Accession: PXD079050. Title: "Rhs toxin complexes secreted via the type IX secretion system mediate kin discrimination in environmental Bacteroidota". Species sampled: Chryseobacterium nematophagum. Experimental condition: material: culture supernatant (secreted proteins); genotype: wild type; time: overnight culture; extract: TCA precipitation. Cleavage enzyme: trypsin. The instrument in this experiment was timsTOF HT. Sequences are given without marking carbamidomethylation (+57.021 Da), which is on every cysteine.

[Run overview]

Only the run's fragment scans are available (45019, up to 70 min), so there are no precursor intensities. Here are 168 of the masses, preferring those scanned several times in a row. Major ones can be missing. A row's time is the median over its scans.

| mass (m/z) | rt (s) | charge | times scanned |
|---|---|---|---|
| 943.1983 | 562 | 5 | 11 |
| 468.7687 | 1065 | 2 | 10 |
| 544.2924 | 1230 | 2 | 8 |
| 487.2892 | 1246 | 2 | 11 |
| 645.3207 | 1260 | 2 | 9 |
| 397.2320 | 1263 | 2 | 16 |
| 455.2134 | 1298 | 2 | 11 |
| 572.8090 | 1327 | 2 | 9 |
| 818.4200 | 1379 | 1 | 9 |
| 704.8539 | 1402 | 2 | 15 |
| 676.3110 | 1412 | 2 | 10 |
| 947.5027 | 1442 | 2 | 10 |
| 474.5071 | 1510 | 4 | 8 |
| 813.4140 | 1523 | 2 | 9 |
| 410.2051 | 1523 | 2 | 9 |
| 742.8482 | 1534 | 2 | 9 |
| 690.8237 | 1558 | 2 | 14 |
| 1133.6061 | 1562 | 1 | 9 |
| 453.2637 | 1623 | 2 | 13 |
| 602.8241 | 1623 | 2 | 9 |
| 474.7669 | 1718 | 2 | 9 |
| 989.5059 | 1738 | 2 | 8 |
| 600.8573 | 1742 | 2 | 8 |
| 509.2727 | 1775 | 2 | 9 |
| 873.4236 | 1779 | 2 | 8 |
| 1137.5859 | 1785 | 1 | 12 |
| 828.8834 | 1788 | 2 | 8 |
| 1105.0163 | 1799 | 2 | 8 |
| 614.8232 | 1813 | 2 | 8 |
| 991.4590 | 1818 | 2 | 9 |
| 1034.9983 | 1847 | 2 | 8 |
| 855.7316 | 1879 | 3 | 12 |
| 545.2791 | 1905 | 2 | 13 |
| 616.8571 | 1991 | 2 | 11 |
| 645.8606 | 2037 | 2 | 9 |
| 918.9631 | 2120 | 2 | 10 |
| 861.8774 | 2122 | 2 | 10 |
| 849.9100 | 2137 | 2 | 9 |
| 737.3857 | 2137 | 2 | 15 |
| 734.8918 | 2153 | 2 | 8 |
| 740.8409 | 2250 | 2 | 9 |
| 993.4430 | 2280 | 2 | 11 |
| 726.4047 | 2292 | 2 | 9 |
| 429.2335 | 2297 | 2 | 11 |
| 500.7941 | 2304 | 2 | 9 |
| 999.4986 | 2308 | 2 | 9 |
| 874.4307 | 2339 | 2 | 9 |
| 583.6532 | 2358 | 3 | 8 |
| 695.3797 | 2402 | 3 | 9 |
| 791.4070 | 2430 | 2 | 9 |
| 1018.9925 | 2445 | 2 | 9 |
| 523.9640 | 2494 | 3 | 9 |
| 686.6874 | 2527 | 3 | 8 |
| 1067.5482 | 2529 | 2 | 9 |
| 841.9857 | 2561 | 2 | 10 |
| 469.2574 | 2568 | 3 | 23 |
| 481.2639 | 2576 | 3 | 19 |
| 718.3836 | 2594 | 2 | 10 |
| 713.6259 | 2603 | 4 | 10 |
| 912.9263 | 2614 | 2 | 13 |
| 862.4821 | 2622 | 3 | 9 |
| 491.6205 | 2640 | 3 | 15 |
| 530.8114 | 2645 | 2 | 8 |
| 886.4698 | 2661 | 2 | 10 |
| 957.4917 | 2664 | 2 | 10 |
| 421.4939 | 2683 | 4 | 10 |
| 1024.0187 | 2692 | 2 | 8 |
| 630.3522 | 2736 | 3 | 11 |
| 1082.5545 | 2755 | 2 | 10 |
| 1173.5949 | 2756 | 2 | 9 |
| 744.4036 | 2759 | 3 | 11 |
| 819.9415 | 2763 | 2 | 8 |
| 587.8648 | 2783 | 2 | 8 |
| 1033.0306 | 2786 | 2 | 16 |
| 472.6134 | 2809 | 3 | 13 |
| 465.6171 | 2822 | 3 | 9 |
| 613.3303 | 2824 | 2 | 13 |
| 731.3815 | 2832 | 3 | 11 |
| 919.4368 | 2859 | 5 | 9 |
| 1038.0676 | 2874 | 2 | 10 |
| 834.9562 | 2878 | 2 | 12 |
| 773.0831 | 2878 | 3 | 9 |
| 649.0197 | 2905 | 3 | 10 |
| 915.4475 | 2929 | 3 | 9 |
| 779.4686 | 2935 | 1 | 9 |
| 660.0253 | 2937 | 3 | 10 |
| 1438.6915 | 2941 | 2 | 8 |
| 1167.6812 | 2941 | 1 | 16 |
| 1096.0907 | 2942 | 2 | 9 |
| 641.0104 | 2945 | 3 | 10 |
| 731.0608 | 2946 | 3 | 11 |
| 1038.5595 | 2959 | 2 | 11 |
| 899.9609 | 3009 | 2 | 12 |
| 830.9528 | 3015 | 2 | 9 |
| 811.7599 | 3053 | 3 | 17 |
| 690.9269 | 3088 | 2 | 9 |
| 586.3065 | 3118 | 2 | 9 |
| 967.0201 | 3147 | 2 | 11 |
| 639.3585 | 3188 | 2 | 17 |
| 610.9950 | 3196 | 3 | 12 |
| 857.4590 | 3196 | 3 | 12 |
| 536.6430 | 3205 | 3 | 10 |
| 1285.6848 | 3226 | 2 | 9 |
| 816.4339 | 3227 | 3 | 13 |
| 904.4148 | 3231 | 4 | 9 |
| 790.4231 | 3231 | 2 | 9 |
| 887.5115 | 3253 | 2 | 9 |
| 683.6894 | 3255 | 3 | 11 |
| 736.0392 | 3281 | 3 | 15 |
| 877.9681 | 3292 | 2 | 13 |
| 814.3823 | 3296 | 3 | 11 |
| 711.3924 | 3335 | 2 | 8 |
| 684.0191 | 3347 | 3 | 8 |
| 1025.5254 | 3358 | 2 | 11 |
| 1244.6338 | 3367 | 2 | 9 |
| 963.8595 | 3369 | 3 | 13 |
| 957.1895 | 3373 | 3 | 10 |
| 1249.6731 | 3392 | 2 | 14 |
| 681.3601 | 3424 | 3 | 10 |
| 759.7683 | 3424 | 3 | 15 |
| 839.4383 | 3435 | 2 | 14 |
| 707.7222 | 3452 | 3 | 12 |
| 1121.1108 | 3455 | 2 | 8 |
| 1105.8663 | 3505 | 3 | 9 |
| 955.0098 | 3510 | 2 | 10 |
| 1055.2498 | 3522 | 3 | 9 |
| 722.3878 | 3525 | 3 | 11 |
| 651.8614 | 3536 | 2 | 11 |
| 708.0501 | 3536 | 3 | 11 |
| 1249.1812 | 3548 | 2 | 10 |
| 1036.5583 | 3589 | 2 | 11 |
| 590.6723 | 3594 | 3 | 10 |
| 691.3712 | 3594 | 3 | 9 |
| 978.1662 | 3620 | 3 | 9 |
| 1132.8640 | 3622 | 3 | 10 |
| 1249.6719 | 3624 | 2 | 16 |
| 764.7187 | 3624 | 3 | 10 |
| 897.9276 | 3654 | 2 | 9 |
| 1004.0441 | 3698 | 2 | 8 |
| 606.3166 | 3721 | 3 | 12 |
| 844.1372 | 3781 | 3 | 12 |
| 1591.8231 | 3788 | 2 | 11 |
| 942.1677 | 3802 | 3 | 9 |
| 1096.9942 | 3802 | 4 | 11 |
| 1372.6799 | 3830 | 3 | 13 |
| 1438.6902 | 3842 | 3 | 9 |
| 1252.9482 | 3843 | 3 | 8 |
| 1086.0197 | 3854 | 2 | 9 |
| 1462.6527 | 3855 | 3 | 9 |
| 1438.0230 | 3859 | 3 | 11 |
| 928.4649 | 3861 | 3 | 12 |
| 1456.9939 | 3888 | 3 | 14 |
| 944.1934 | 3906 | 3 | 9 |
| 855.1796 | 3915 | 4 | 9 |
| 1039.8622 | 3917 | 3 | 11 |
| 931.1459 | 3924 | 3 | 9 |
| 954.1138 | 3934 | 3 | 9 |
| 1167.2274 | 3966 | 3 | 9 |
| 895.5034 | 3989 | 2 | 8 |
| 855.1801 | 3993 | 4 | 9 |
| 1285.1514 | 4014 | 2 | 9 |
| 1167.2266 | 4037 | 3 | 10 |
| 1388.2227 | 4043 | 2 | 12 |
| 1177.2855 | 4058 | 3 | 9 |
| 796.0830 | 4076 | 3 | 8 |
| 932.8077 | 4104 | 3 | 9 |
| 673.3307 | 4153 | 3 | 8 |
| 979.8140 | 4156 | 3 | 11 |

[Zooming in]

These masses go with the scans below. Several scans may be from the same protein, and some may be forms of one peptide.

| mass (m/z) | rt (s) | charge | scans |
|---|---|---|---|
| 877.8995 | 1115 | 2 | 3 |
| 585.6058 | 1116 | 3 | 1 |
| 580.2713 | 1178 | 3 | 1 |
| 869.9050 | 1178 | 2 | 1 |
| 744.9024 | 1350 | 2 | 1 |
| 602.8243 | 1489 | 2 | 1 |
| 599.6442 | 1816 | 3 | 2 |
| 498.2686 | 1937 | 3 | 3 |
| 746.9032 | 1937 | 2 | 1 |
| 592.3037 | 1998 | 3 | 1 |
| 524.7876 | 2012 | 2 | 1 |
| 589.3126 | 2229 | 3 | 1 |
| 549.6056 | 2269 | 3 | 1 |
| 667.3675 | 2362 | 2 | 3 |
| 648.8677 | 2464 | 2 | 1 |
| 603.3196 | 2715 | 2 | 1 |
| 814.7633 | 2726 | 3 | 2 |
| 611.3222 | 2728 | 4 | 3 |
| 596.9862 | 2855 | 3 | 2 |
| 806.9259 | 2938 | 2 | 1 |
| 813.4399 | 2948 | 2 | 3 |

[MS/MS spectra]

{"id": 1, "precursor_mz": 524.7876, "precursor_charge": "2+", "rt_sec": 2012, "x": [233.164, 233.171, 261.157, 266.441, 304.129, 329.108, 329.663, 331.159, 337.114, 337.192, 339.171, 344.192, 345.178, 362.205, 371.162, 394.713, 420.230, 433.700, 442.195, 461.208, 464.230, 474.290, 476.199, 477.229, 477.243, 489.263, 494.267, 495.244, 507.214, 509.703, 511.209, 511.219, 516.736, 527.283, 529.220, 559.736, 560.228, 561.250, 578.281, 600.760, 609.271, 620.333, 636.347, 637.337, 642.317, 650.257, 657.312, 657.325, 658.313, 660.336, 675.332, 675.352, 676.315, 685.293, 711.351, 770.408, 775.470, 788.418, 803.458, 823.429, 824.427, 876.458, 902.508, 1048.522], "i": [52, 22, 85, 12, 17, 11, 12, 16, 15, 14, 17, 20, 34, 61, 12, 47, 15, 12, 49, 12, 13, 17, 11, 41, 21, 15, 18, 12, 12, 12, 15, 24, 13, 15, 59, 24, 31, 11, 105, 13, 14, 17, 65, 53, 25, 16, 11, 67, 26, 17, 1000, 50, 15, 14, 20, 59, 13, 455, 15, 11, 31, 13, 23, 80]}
Likeliest peptide: FIIPTDQSK
Confidence: secure
Not ruled out: none in contention
Source protein: DUF493 domain-containing protein (D1631_12670, A0A3M7THG5)
Fragment matches: 233.16 -> a2, 261.16 -> b2, 344.19 -> y3-H2O, 345.18 -> y3-NH3, 362.21 -> y3, 394.71 -> y7(2+), 442.20 -> int(PTDQ), 477.23 -> y4, 561.25 -> y5-NH3, 578.28 -> y5, 657.33 -> y6-H2O, 658.31 -> y6-NH3, 675.33 -> y6, 770.41 -> y7-H2O, 788.42 -> y7

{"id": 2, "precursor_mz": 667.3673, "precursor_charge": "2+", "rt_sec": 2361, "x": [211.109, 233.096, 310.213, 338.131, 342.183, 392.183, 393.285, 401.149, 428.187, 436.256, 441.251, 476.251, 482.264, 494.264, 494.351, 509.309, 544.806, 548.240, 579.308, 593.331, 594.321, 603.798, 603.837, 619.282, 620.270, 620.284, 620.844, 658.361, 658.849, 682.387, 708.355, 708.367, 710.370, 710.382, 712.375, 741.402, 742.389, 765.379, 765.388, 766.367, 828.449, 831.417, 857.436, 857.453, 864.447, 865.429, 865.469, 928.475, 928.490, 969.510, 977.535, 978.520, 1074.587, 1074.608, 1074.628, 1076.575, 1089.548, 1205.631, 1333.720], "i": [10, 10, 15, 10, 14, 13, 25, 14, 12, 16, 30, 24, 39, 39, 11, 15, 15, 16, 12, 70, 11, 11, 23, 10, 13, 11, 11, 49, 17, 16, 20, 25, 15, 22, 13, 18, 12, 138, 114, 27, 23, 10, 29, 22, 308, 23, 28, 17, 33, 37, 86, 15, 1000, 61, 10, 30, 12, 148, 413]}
Likeliest peptide: KMPLVGDVEFAK
Confidence: secure
Not ruled out: none in contention
Source protein: 3-phosphoglycerate dehydrogenase (D1632_09050, A0A3M7LE32)
Fragment matches: 310.21 -> int(PLV), 342.18 -> int(MPL), 441.25 -> int(MPLV), 476.25 -> y4-H2O, 482.26 -> int(PLVGD), 494.26 -> y4, 593.33 -> y5, 594.32 -> b11(2+), 658.36 -> precursor-H2O(2+), 658.85 -> precursor-NH3(2+), 708.36 -> y6, 741.40 -> b7, 765.38 -> y7, 864.45 -> y8, 969.51 -> b9, 977.54 -> y9, 1074.59 -> y10, 1205.63 -> y11, 1333.72 -> precursor

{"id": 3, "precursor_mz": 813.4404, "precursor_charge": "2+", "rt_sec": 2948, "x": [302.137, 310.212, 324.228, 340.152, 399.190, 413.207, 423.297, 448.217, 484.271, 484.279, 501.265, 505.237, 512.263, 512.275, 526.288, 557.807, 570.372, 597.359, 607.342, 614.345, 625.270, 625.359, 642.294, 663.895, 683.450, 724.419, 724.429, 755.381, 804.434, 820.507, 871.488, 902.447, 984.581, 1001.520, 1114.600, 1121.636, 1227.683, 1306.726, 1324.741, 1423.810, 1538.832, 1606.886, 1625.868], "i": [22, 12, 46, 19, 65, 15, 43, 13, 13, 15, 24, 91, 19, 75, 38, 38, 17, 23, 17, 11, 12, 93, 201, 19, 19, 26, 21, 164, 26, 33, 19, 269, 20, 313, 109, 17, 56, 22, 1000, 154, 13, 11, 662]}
Likeliest peptide: SDVPLIVFLHGSGER
Confidence: secure
Not ruled out: none in contention
Source protein: Phospholipase (D1632_13000, A0A3M7LAG9)
Fragment matches: 302.14 -> b3, 310.21 -> int(VPL), 324.23 -> int(PLI), 399.19 -> b4, 423.30 -> int(VPLI), 448.22 -> y4, 484.28 -> a5, 501.27 -> y9(2+), 505.24 -> y5, 512.28 -> b5, 557.81 -> y10(2+), 597.36 -> a6, 607.34 -> b6-H2O, 614.35 -> y11(2+), 625.27 -> y6-NH3, 625.36 -> b6, 642.29 -> y6, 683.45 -> int(PLIVFL), 724.42 -> b7, 755.38 -> y7, 804.43 -> precursor-H2O(2+), 871.49 -> b8, 902.45 -> y8, 984.58 -> b9, 1001.52 -> y9, 1114.60 -> y10, 1121.64 -> b10, 1227.68 -> y11, 1306.73 -> y12-H2O, 1324.74 -> y12, 1423.81 -> y13, 1538.83 -> y14, 1625.87 -> precursor

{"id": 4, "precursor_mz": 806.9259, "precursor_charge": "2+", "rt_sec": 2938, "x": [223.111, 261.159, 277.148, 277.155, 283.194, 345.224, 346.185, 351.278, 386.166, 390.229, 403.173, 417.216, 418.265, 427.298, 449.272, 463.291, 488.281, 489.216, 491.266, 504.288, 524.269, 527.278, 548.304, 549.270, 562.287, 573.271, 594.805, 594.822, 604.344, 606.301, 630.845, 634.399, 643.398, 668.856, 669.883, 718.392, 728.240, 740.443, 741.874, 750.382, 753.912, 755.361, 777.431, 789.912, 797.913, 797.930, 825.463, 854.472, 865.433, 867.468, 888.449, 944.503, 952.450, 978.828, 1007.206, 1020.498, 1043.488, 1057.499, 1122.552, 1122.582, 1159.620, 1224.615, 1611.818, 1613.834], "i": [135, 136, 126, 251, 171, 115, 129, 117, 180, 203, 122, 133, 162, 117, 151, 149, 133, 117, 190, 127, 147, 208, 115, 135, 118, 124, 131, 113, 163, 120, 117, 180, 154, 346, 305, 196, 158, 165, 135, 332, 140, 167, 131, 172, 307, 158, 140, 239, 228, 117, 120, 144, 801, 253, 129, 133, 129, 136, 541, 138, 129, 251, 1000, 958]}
Likeliest peptide: IYLTGLSM[Oxidation]GGWGTLK
Confidence: secure
Not ruled out: none in contention
Source protein: Phospholipase (D1632_13000, A0A3M7LAG9)
Fragment matches: 277.16 -> b2, 418.27 -> y4, 524.27 -> y10-H2O(2+), 548.30 -> b5, 604.34 -> y5, 668.86 -> y13(2+), 718.39 -> y7, 741.87 -> y14-NH3(2+), 750.38 -> y14(2+), 797.91 -> precursor-H2O(2+), 865.43 -> y8, 952.45 -> y9, 1122.55 -> y11

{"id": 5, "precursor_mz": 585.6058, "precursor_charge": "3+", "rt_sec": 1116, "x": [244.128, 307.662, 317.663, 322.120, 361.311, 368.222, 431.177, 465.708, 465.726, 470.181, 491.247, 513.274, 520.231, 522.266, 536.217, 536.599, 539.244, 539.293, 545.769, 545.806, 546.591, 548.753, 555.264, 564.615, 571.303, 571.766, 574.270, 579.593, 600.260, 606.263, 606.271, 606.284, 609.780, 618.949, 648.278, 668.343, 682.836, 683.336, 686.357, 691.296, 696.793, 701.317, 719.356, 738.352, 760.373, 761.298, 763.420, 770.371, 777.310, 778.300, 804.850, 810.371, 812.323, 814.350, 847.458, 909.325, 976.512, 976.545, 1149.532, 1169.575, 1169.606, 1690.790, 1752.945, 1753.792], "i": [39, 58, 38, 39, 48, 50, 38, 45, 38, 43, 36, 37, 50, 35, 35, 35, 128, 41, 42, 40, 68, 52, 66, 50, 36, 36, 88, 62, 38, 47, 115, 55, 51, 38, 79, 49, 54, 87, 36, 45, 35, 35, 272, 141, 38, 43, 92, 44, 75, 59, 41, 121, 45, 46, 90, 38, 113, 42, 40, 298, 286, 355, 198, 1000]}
Likeliest peptide: M[Oxidation]NEKEEMKLENSEK
Confidence: secure
Not ruled out: none in contention
Source protein: Phosphoribosylpyrophosphate synthetase (D1632_01565, A0A3M7LGH6)
Fragment matches: 545.77 -> y9-NH3(2+), 579.59 -> precursor-H2O(3+), 606.27 -> y5, 609.78 -> y10-H2O(2+), 648.28 -> b5, 682.84 -> y11(2+), 683.34 -> y11(2+) 13C, 719.36 -> y6, 738.35 -> y12-H2O(2+), 777.31 -> b6, 804.85 -> b13(2+), 847.46 -> y7, 1149.53 -> b9

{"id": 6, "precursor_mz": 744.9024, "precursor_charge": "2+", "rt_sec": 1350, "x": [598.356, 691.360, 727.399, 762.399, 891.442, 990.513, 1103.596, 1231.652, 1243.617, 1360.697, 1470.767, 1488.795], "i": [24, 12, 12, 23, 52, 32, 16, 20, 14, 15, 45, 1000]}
Likeliest peptide: KEQLVEATNTEVK
Confidence: favoured
Not ruled out: none in contention
Fragment matches: 598.36 -> b5, 691.36 -> y6, 727.40 -> b6, 762.40 -> y7, 891.44 -> y8, 990.51 -> y9, 1103.60 -> y10, 1231.65 -> y11, 1243.62 -> b11, 1360.70 -> y12, 1488.80 -> precursor

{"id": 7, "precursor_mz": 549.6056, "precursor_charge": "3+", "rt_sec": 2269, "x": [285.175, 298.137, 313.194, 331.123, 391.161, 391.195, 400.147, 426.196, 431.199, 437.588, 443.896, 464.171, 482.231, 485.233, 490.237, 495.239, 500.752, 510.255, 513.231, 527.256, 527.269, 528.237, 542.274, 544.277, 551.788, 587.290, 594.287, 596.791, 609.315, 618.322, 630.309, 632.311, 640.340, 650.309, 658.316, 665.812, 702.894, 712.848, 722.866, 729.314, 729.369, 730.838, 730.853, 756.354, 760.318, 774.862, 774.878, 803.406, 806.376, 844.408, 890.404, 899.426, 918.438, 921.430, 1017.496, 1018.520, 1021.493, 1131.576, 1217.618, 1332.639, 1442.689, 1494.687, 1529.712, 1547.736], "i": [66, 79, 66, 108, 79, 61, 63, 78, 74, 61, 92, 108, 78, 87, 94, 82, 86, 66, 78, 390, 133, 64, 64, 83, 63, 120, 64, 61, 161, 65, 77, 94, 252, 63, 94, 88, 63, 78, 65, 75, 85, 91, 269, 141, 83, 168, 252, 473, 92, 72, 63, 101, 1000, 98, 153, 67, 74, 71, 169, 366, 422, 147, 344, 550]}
Likeliest peptide: VSQDSLVDYINEHK
Confidence: secure
Not ruled out: none in contention
Source protein: 3-phosphoglycerate dehydrogenase (D1632_09050, A0A3M7LE32)
Fragment matches: 298.14 -> b3-NH3, 331.12 -> int(SQD), 391.20 -> int(YIN), 527.26 -> y4, 609.32 -> y10(2+), 630.31 -> b6, 640.34 -> y5, 658.32 -> y11-NH3(2+), 729.37 -> b7, 730.85 -> y12(2+), 803.41 -> y6, 844.41 -> b8, 918.44 -> y7, 1017.50 -> y8, 1217.62 -> y10, 1332.64 -> y11, 1442.69 -> y12-H2O, 1529.71 -> y13-H2O, 1547.74 -> y13

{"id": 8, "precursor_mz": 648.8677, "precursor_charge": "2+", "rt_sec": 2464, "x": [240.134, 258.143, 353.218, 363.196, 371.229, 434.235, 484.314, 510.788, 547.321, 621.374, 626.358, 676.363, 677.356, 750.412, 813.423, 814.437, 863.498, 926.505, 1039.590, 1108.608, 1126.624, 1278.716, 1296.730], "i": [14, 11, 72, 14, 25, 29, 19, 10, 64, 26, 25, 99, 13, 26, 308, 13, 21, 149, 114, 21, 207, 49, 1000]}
Likeliest peptide: IGLSIYDFLAGK
Confidence: uncertain
Not ruled out: IGSLIYDFLAGK - outside chance
Two adjacent residues could be the other way round.
Source protein: Glycerol-3-phosphate dehydrogenase/oxidase (D1632_03920, A0A3M7LF01), if the peptide is right
Fragment matches (best match): 258.14 -> y3-NH3, 353.22 -> b4-H2O, 371.23 -> b4, 484.31 -> b5, 813.42 -> y7, 926.51 -> y8, 1108.61 -> y10-H2O, 1126.62 -> y10, 1296.73 -> precursor

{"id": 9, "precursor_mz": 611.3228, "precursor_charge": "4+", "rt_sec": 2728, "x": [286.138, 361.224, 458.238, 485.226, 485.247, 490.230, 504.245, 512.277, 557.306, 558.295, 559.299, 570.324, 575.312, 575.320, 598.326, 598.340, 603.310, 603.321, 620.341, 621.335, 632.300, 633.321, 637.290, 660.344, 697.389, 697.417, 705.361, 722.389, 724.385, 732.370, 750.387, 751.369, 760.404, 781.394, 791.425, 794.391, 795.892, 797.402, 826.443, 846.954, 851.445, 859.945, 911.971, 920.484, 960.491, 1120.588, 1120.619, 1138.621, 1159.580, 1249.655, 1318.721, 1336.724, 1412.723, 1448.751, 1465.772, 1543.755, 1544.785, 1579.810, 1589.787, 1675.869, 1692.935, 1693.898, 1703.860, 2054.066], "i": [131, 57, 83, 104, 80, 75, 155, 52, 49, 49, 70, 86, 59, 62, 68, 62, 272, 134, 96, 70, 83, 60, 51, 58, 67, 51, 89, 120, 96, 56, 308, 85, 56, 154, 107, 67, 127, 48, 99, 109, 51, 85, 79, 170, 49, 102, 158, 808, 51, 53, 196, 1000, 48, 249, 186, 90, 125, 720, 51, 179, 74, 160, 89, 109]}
Likeliest peptide: FAGLDVFINEPTPSKEVLNHSK
Confidence: secure
Not ruled out: none in contention
Source protein: 3-phosphoglycerate dehydrogenase (D1632_09050, A0A3M7LE32)
Fragment matches: 286.14 -> int(GLD), 485.25 -> y4, 504.25 -> b5, 512.28 -> y9-H2O(2+), 575.32 -> a6, 598.33 -> y5, 603.31 -> b6, 620.34 -> y11(2+), 660.34 -> y12-NH3(2+), 697.39 -> y6, 722.39 -> a7, 724.39 -> y13-H2O(2+), 732.37 -> b7-H2O, 750.39 -> b7, 781.39 -> y14-H2O(2+), 826.44 -> y7, 846.95 -> y15(2+), 911.97 -> y16-NH3(2+), 920.48 -> y16(2+), 960.49 -> b9-NH3, 1120.62 -> y10-H2O, 1138.62 -> y10, 1318.72 -> y12-H2O, 1336.72 -> y12, 1448.75 -> y13-NH3, 1465.77 -> y13, 1579.81 -> y14, 1675.87 -> y15-NH3, 2054.07 -> y18

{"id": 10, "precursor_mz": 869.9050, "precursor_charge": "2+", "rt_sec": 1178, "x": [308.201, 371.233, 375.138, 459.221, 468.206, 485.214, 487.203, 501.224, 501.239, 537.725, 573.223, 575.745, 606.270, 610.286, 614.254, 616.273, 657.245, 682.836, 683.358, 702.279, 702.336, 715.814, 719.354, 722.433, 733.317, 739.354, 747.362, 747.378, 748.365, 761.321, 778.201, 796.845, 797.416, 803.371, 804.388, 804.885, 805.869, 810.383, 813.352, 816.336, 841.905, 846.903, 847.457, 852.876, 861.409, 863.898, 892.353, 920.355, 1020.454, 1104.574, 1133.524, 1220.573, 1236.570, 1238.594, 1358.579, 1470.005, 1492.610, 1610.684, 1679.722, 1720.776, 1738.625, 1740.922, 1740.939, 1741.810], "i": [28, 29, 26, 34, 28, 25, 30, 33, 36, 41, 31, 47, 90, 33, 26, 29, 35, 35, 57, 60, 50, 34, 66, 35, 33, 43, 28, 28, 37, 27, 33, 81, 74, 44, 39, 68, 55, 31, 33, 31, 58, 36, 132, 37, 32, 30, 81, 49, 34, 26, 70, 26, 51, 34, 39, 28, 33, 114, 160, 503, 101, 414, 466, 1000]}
Against scan 5, this peptide measures about 16.00 Da lighter. Shared peaks include scan 5's y5, y6, y7 and y11(2+). Shifted by that mass, divided by the ion's charge: that scan's b6 to 761.32, b9 to 1133.52, b13(2+) to 796.85.
Likeliest peptide: MNEKEEMKLENSEK
Confidence: secure
Not ruled out: none in contention
Source protein: Phosphoribosylpyrophosphate synthetase (D1632_01565, A0A3M7LGH6)
Fragment matches: 375.14 -> b3, 459.22 -> y4-H2O, 485.21 -> b4-H2O, 606.27 -> y5, 610.29 -> y10-NH3(2+), 614.25 -> b5-H2O, 682.84 -> y11(2+), 702.34 -> y6-NH3, 719.35 -> y6, 733.32 -> a6, 747.36 -> y12(2+), 761.32 -> b6, 796.85 -> b13(2+), 804.39 -> y13(2+), 804.89 -> y13(2+) 13C, 847.46 -> y7, 892.35 -> b7, 1020.45 -> b8, 1133.52 -> b9, 1236.57 -> y10

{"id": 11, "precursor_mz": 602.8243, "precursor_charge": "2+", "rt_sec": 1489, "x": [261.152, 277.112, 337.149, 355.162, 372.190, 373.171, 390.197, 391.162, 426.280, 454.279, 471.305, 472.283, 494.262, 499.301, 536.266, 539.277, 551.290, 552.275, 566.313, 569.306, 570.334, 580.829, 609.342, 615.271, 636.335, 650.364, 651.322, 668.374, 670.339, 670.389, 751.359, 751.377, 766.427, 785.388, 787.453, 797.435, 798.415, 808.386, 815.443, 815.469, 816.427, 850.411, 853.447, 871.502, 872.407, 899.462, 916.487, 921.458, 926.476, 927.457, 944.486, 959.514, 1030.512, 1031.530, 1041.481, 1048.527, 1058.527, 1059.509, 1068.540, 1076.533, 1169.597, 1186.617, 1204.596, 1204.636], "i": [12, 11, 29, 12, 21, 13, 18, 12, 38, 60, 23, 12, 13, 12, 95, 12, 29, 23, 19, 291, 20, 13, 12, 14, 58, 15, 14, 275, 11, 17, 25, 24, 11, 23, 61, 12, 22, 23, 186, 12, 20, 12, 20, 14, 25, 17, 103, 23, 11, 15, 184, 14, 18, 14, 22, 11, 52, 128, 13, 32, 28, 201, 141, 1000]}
Likeliest peptide: unassigned

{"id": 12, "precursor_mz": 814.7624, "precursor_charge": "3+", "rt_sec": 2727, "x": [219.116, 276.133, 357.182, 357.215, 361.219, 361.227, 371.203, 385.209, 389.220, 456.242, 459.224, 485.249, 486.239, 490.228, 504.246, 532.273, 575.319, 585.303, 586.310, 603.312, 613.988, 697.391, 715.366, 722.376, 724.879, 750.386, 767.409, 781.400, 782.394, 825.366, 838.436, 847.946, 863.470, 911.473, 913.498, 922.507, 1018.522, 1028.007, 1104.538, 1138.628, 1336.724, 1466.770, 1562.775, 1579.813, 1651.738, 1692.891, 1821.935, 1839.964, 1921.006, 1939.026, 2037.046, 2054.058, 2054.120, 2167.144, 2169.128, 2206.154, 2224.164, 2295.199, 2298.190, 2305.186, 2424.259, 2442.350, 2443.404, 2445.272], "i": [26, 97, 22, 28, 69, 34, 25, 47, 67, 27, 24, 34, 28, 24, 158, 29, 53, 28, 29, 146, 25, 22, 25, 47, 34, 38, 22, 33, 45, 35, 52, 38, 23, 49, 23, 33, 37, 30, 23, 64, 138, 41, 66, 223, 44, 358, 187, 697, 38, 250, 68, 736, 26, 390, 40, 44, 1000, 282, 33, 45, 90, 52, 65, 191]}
Same neutral mass as scan 9, at another charge and at about the same time. Recurring here: that scan's b6, b7, y4, y6, y10, y12, y14 and y18.
Likeliest peptide: FAGLDVFINEPTPSKEVLNHSK
Confidence: secure
Not ruled out: none in contention
Source protein: 3-phosphoglycerate dehydrogenase (D1632_09050, A0A3M7LE32)
Fragment matches: 219.12 -> b2, 276.13 -> b3, 357.22 -> int(KEV), 361.23 -> a4, 371.20 -> y3, 385.21 -> int(GLDV), 389.22 -> b4, 485.25 -> y4, 486.24 -> b5-H2O, 504.25 -> b5, 575.32 -> a6, 585.30 -> b6-H2O, 603.31 -> b6, 697.39 -> y6, 724.88 -> y13-NH3(2+), 750.39 -> b7, 781.40 -> y14-H2O(2+), 838.44 -> y15-NH3(2+), 863.47 -> b8, 911.47 -> y16-H2O(2+), 1018.52 -> y18-H2O(2+), 1138.63 -> y10, 1336.72 -> y12, 1562.78 -> y14-NH3, 1579.81 -> y14, 1692.89 -> y15, 1821.94 -> y16-H2O, 1839.96 -> y16, 1921.01 -> y17-H2O, 1939.03 -> y17, 2037.05 -> y18-NH3, 2054.06 -> y18, 2167.14 -> y19, 2206.15 -> y20-H2O, 2224.16 -> y20, 2295.20 -> y21

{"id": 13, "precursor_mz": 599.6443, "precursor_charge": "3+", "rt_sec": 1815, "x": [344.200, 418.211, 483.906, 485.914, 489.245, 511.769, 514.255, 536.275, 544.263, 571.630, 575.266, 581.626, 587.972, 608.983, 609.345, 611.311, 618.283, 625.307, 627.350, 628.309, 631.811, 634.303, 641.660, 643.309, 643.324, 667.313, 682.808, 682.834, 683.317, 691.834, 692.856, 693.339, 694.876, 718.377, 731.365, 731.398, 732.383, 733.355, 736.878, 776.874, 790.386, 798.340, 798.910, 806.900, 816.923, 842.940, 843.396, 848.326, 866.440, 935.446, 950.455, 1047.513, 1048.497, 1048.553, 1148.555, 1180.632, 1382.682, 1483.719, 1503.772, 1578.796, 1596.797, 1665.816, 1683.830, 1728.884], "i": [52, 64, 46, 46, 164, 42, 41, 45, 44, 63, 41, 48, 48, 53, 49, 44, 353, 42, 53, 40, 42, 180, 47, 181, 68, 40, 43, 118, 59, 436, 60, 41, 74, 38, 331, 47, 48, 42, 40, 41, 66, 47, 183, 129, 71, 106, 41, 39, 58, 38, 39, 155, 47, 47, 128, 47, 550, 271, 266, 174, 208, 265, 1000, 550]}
Likeliest peptide: ISLTPHTGASTLEAQDR
Confidence: secure
Not ruled out: none in contention
Source protein: 3-phosphoglycerate dehydrogenase (D1632_09050, A0A3M7LE32)
Fragment matches: 418.21 -> y3, 489.25 -> y4, 618.28 -> y5, 634.30 -> y12-H2O(2+), 643.31 -> y12(2+), 682.83 -> y13-H2O(2+), 683.32 -> y13-NH3(2+), 691.83 -> y13(2+), 731.37 -> y6, 733.36 -> y14-H2O(2+), 790.39 -> y15-NH3(2+), 798.91 -> y15(2+), 1047.51 -> y10, 1048.55 -> b11-H2O, 1148.56 -> y11, 1382.68 -> y13, 1483.72 -> y14, 1578.80 -> y15-H2O, 1596.80 -> y15, 1665.82 -> y16-H2O, 1683.83 -> y16

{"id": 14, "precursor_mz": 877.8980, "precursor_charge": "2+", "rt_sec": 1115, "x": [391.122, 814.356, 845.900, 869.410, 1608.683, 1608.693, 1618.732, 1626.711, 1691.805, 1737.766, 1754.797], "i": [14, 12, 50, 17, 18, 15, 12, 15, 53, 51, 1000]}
Likeliest peptide: M[Oxidation]NEKEEMKLENSEK
Confidence: uncertain
Not ruled out: MNEKEEM[Oxidation]KLENSEK - outside chance
Positional isomers that this scan does not fully resolve.
Source protein: Phosphoribosylpyrophosphate synthetase (D1632_01565, A0A3M7LGH6), if the peptide is right
Fragment matches (best match): 391.12 -> b3, 845.90 -> precursor-CH4SO(2+), 1608.68 -> b13, 1754.80 -> precursor

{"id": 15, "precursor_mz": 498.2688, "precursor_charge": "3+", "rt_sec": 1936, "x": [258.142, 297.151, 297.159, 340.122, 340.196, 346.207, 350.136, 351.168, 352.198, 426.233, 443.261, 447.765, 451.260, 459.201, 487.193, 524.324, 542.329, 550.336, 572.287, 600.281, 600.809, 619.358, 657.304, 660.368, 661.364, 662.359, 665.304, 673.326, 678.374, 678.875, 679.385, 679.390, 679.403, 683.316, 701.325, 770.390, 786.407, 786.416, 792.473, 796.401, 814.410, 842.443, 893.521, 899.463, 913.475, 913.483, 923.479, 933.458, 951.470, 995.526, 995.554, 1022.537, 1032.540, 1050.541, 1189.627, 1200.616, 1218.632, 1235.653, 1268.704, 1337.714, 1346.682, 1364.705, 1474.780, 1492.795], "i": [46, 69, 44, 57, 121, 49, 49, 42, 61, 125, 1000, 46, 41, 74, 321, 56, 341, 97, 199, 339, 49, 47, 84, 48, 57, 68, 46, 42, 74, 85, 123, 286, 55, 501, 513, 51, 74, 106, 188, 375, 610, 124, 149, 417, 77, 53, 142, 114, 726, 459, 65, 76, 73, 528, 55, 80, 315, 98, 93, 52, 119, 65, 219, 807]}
Likeliest peptide: HSDFITLHVPAQK
Confidence: secure
Not ruled out: none in contention
Source protein: 3-phosphoglycerate dehydrogenase (D1632_09050, A0A3M7LE32)
Fragment matches: 258.14 -> y2-NH3, 340.12 -> b3, 340.20 -> y6(2+), 346.21 -> y3, 350.14 -> int(SDF), 351.17 -> b6(2+), 352.20 -> int(TLH), 426.23 -> y4-NH3, 443.26 -> y4, 459.20 -> a4, 487.19 -> b4, 542.33 -> y5, 572.29 -> a5, 600.28 -> b5, 600.81 -> b11-H2O(2+), 662.36 -> y6-NH3, 673.33 -> a6, 678.37 -> y12(2+), 678.88 -> y12(2+) 13C, 679.39 -> y6, 683.32 -> b6-H2O, 701.33 -> b6, 786.42 -> a7, 792.47 -> y7, 796.40 -> b7-H2O, 814.41 -> b7, 893.52 -> y8, 923.48 -> a8, 933.46 -> b8-H2O, 951.47 -> b8, 1022.54 -> a9, 1032.54 -> b9-H2O, 1050.54 -> b9, 1200.62 -> b11-H2O, 1218.63 -> b11, 1268.70 -> y11, 1337.71 -> y12-H2O, 1346.68 -> b12, 1492.80 -> precursor

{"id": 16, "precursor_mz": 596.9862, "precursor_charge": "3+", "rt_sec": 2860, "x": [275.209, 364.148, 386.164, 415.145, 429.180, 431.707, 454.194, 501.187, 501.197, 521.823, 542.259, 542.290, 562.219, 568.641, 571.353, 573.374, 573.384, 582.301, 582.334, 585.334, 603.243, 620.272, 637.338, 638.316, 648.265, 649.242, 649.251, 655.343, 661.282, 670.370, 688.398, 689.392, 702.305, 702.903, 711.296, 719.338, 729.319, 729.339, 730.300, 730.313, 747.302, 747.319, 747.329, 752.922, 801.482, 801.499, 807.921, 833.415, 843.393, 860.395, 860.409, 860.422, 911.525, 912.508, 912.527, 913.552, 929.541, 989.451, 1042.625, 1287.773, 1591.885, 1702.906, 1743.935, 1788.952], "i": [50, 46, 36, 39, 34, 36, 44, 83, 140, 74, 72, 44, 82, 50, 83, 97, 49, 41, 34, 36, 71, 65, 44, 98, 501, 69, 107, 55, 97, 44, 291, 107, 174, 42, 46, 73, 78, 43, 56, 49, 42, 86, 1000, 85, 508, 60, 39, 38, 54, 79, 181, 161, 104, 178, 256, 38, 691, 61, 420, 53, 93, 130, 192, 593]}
Likeliest peptide: GNSIIDM[Oxidation]LKIRGGWGR
Confidence: uncertain
Not ruled out: none in contention
Source protein: SusC/RagA family TonB-linked outer membrane protein (D1631_12660, A0A3M7TIA1), if the peptide is right
Fragment matches: 521.82 -> y9(2+), 542.29 -> b10-H2O(2+), 719.34 -> a7, 729.32 -> b7-H2O, 730.31 -> b7-NH3, 747.33 -> b7, 807.92 -> b15(2+), 843.39 -> b8-NH3, 860.42 -> b8, 912.51 -> y8-NH3, 929.54 -> y8, 1042.63 -> y9, 1788.95 -> precursor

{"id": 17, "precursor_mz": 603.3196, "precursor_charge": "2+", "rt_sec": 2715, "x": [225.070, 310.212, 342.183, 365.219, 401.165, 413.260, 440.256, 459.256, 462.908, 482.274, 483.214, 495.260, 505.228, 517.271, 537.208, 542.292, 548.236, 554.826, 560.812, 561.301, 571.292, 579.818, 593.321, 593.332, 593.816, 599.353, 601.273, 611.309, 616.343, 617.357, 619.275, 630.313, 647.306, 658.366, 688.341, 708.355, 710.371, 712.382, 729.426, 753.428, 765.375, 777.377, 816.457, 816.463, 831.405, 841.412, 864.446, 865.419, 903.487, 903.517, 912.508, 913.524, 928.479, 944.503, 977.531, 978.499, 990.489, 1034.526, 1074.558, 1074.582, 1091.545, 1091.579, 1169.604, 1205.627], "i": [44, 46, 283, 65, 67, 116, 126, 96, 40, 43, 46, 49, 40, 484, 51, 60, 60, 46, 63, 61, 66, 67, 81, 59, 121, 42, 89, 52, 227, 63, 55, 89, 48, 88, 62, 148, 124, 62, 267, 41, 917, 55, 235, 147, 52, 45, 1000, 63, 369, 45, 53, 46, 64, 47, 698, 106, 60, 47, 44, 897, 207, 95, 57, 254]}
Compared with scan 2, this peptide measures about 128.10 Da lighter. Shared peaks include that scan's y5, y6, y7, y8, y9 and y10. Moved by the same mass: scan 2's b9 to 841.41 (b8 here).
Likeliest peptide: MPLVGDVEFAK
Confidence: secure
Not ruled out: none in contention
Source protein: 3-phosphoglycerate dehydrogenase (D1632_09050, A0A3M7LE32)
Fragment matches: 310.21 -> int(PLV), 342.18 -> b3, 365.22 -> y3, 401.17 -> int(GDVE), 593.33 -> y5, 708.36 -> y6, 765.38 -> y7, 841.41 -> b8, 864.45 -> y8, 977.53 -> y9, 1074.58 -> y10, 1205.63 -> precursor

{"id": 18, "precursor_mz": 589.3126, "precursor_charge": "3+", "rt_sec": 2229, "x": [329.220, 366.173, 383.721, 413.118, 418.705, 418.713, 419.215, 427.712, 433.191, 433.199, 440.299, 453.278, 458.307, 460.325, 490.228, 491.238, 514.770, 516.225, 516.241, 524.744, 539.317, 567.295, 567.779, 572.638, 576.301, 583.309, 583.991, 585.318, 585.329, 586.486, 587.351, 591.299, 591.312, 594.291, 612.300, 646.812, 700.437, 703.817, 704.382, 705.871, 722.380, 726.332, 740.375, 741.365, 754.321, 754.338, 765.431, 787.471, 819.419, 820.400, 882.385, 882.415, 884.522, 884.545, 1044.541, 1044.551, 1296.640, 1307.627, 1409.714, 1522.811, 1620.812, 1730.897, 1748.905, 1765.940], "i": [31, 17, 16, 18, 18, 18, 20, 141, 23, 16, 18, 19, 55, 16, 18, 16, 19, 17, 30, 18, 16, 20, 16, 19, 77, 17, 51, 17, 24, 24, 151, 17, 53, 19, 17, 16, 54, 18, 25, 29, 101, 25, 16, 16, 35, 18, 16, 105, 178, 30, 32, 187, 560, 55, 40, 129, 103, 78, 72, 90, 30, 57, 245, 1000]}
Likeliest peptide: KDIIDHCPSLEIIGR
Confidence: secure
Not ruled out: none in contention
Source protein: 3-phosphoglycerate dehydrogenase (D1632_09050, A0A3M7LE32)
Fragment matches: 329.22 -> a3, 433.20 -> b7-NH3(2+), 440.30 -> y4-H2O, 453.28 -> b4-NH3, 458.31 -> y4, 524.74 -> b9-H2O(2+), 583.31 -> precursor-H2O(3+), 585.33 -> b5, 587.35 -> y5, 591.31 -> y10(2+), 700.44 -> y6, 704.38 -> b6-H2O, 722.38 -> b6, 787.47 -> y7, 819.42 -> y14(2+), 882.42 -> b7, 884.52 -> y8, 1044.55 -> y9, 1296.64 -> y11, 1409.71 -> y12, 1522.81 -> y13, 1620.81 -> y14-NH3, 1765.94 -> precursor

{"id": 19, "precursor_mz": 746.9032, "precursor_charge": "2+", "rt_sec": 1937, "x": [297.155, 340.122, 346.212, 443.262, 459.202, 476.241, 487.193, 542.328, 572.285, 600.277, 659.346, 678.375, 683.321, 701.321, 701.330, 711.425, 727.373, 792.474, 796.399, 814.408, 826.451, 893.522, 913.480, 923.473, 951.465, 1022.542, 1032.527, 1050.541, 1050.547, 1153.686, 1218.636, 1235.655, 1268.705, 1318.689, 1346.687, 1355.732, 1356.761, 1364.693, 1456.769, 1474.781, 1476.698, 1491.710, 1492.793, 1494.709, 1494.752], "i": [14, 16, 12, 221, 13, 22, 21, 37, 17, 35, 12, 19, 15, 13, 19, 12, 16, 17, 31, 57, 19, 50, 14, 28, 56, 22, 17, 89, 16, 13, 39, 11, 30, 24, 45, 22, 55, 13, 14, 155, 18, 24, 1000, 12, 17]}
Same neutral mass as scan 15, at another charge and at about the same time. Recurring here: that scan's b12, y3, y4, y5, y7, y8, y11 and y12(2+).
Likeliest peptide: HSDFITLHVPAQK
Confidence: secure
Not ruled out: none in contention
Source protein: 3-phosphoglycerate dehydrogenase (D1632_09050, A0A3M7LE32)
Fragment matches: 297.16 -> int(PAQ), 340.12 -> b3, 346.21 -> y3, 443.26 -> y4, 459.20 -> a4, 476.24 -> b8(2+), 487.19 -> b4, 542.33 -> y5, 572.29 -> a5, 600.28 -> b5, 678.38 -> y12(2+), 683.32 -> b6-H2O, 701.33 -> b6, 792.47 -> y7, 796.40 -> b7-H2O, 814.41 -> b7, 893.52 -> y8, 923.47 -> a8, 951.47 -> b8, 1022.54 -> a9, 1032.53 -> b9-H2O, 1050.54 -> b9, 1153.69 -> y10, 1218.64 -> b11, 1268.71 -> y11, 1318.69 -> a12, 1346.69 -> b12, 1355.73 -> y12, 1492.79 -> precursor

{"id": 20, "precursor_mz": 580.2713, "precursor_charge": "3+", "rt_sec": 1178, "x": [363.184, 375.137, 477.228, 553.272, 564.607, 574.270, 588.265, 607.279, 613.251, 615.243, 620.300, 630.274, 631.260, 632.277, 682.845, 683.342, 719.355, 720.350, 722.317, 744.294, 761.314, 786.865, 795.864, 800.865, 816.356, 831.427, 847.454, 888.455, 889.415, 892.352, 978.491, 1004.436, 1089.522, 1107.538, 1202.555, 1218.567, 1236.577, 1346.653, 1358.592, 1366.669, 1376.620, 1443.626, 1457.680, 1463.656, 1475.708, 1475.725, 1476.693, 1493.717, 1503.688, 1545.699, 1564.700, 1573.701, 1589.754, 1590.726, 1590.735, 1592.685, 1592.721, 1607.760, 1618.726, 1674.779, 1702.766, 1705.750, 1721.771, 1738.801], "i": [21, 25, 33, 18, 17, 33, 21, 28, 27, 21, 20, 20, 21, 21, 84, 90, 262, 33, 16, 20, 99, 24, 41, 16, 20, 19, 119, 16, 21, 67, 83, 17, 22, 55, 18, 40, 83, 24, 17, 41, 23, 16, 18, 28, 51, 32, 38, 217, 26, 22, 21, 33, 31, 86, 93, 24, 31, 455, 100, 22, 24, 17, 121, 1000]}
The same neutral mass as scan 10, at another charge and at about the same time. Shared peaks include that scan's b3, b6, b7, y6, y7, y10 and y11(2+).
Likeliest peptide: MNEKEEMKLENSEK
Confidence: secure
Not ruled out: none in contention
Source protein: Phosphoribosylpyrophosphate synthetase (D1632_01565, A0A3M7LGH6)
Fragment matches: 363.18 -> y3, 375.14 -> b3, 477.23 -> y4, 574.27 -> precursor-H2O(3+), 588.27 -> y5-H2O, 615.24 -> b5-NH3, 632.28 -> b5, 682.85 -> y11(2+), 683.34 -> y11(2+) 13C, 719.36 -> y6, 744.29 -> b6-NH3, 761.31 -> b6, 795.86 -> y13-NH3(2+), 847.45 -> y7, 892.35 -> b7, 978.49 -> y8, 1089.52 -> y9-H2O, 1107.54 -> y9, 1218.57 -> y10-H2O, 1236.58 -> y10, 1346.65 -> y11-H2O, 1358.59 -> b11-H2O, 1376.62 -> b11, 1463.66 -> b12, 1475.71 -> y12-H2O, 1476.69 -> y12-NH3, 1493.72 -> y12, 1564.70 -> a13, 1589.75 -> y13-H2O, 1590.74 -> y13-NH3, 1592.69 -> b13, 1607.76 -> y13, 1738.80 -> precursor

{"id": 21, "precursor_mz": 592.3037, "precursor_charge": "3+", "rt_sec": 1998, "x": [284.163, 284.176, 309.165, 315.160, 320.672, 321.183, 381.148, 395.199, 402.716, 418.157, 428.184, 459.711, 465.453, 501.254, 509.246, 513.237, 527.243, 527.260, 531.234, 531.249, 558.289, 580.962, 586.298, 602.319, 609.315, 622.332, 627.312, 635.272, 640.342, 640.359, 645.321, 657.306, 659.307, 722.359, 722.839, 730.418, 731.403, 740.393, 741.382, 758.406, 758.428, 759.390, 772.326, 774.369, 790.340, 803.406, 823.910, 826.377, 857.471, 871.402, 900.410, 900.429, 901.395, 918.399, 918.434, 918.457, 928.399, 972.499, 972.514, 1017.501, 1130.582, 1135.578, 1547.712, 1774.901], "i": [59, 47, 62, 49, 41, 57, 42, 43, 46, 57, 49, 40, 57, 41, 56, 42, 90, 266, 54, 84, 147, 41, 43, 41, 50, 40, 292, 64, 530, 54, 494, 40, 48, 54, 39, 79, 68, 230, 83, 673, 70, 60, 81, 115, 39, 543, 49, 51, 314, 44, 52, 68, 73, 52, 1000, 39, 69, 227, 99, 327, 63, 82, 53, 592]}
Relative to scan 7, this peptide measures about 128.09 Da heavier. The peaks in common include that scan's y4, y5, y6, y7, y8, y10(2+) and y13. Moved by the same mass: that scan's b6 to 758.41 (b7 here), b7 to 857.47 (b8 here), b8 to 972.50 (b9 here).
Likeliest peptide: KVSQDSLVDYINEHK
Confidence: secure
Not ruled out: none in contention
Source protein: 3-phosphoglycerate dehydrogenase (D1632_09050, A0A3M7LE32)
Fragment matches: 284.18 -> y2, 320.67 -> y5(2+), 395.20 -> y3-H2O, 418.16 -> int(SQDS), 459.71 -> y7(2+), 509.25 -> y8(2+), 527.26 -> y4, 558.29 -> b5, 586.30 -> precursor-H2O(3+), 609.32 -> y10(2+), 622.33 -> y5-H2O, 627.31 -> b6-H2O, 640.34 -> y5, 645.32 -> b6, 740.39 -> b7-H2O, 741.38 -> b7-NH3, 758.41 -> b7, 774.37 -> y13(2+), 803.41 -> y6, 823.91 -> y14(2+), 857.47 -> b8, 900.43 -> y7-H2O, 901.40 -> y7-NH3, 918.43 -> y7, 972.50 -> b9, 1017.50 -> y8, 1130.58 -> y9, 1135.58 -> b10, 1547.71 -> y13, 1774.90 -> precursor

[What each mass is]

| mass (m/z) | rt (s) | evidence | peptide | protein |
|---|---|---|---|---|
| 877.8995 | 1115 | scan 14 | M[Oxidation]NEKEEMKLENSEK (only a guess) | Phosphoribosylpyrophosphate synthetase (A0A3M7LGH6), if the peptide is right |
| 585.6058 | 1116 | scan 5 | M[Oxidation]NEKEEMKLENSEK | Phosphoribosylpyrophosphate synthetase (A0A3M7LGH6) |
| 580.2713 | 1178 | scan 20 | MNEKEEMKLENSEK | Phosphoribosylpyrophosphate synthetase (A0A3M7LGH6) |
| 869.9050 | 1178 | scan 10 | MNEKEEMKLENSEK | Phosphoribosylpyrophosphate synthetase (A0A3M7LGH6) |
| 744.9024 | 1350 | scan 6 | KEQLVEATNTEVK (uncertain) | - |
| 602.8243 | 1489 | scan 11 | unassigned | - |
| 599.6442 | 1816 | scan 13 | ISLTPHTGASTLEAQDR | 3-phosphoglycerate dehydrogenase (A0A3M7LE32) |
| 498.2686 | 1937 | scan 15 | HSDFITLHVPAQK | 3-phosphoglycerate dehydrogenase (A0A3M7LE32) |
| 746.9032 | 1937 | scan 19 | HSDFITLHVPAQK | 3-phosphoglycerate dehydrogenase (A0A3M7LE32) |
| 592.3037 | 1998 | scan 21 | KVSQDSLVDYINEHK | 3-phosphoglycerate dehydrogenase (A0A3M7LE32) |
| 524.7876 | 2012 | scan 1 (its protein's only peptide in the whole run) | FIIPTDQSK | DUF493 domain-containing protein (A0A3M7THG5) (rests on one peptide) |
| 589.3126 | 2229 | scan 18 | KDIIDHCPSLEIIGR | 3-phosphoglycerate dehydrogenase (A0A3M7LE32) |
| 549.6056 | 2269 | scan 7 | VSQDSLVDYINEHK | 3-phosphoglycerate dehydrogenase (A0A3M7LE32) |
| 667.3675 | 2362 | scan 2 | KMPLVGDVEFAK | 3-phosphoglycerate dehydrogenase (A0A3M7LE32) |
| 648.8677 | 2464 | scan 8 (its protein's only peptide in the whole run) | IGLSIYDFLAGK (uncertain) | Glycerol-3-phosphate dehydrogenase/oxidase (A0A3M7LF01), if the peptide is right (rests on one peptide) |
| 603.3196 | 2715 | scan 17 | MPLVGDVEFAK | 3-phosphoglycerate dehydrogenase (A0A3M7LE32) |
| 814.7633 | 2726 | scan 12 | FAGLDVFINEPTPSKEVLNHSK | 3-phosphoglycerate dehydrogenase (A0A3M7LE32) |
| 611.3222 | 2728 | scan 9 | FAGLDVFINEPTPSKEVLNHSK | 3-phosphoglycerate dehydrogenase (A0A3M7LE32) |
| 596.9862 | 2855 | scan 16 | GNSIIDM[Oxidation]LKIRGGWGR (uncertain) | SusC/RagA family TonB-linked outer membrane protein (A0A3M7TIA1), if the peptide is right |
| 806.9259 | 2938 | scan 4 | IYLTGLSM[Oxidation]GGWGTLK | Phospholipase (A0A3M7LAG9) |
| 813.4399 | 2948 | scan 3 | SDVPLIVFLHGSGER | Phospholipase (A0A3M7LAG9) |

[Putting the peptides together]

- Scans 2, 7, 9, 12, 13, 15, 17, 18, 19 and 21: 8 peptides of 3-phosphoglycerate dehydrogenase (D1632_09050, A0A3M7LE32). These scans cover residues 28-42, 56-70, 122-133, 209-221 and 265-303 of its 319 residues.
- Scans 3 and 4: 2 peptides of Phospholipase (D1632_13000, A0A3M7LAG9). These scans cover residues 50-64 and 123-137 of its 235 residues.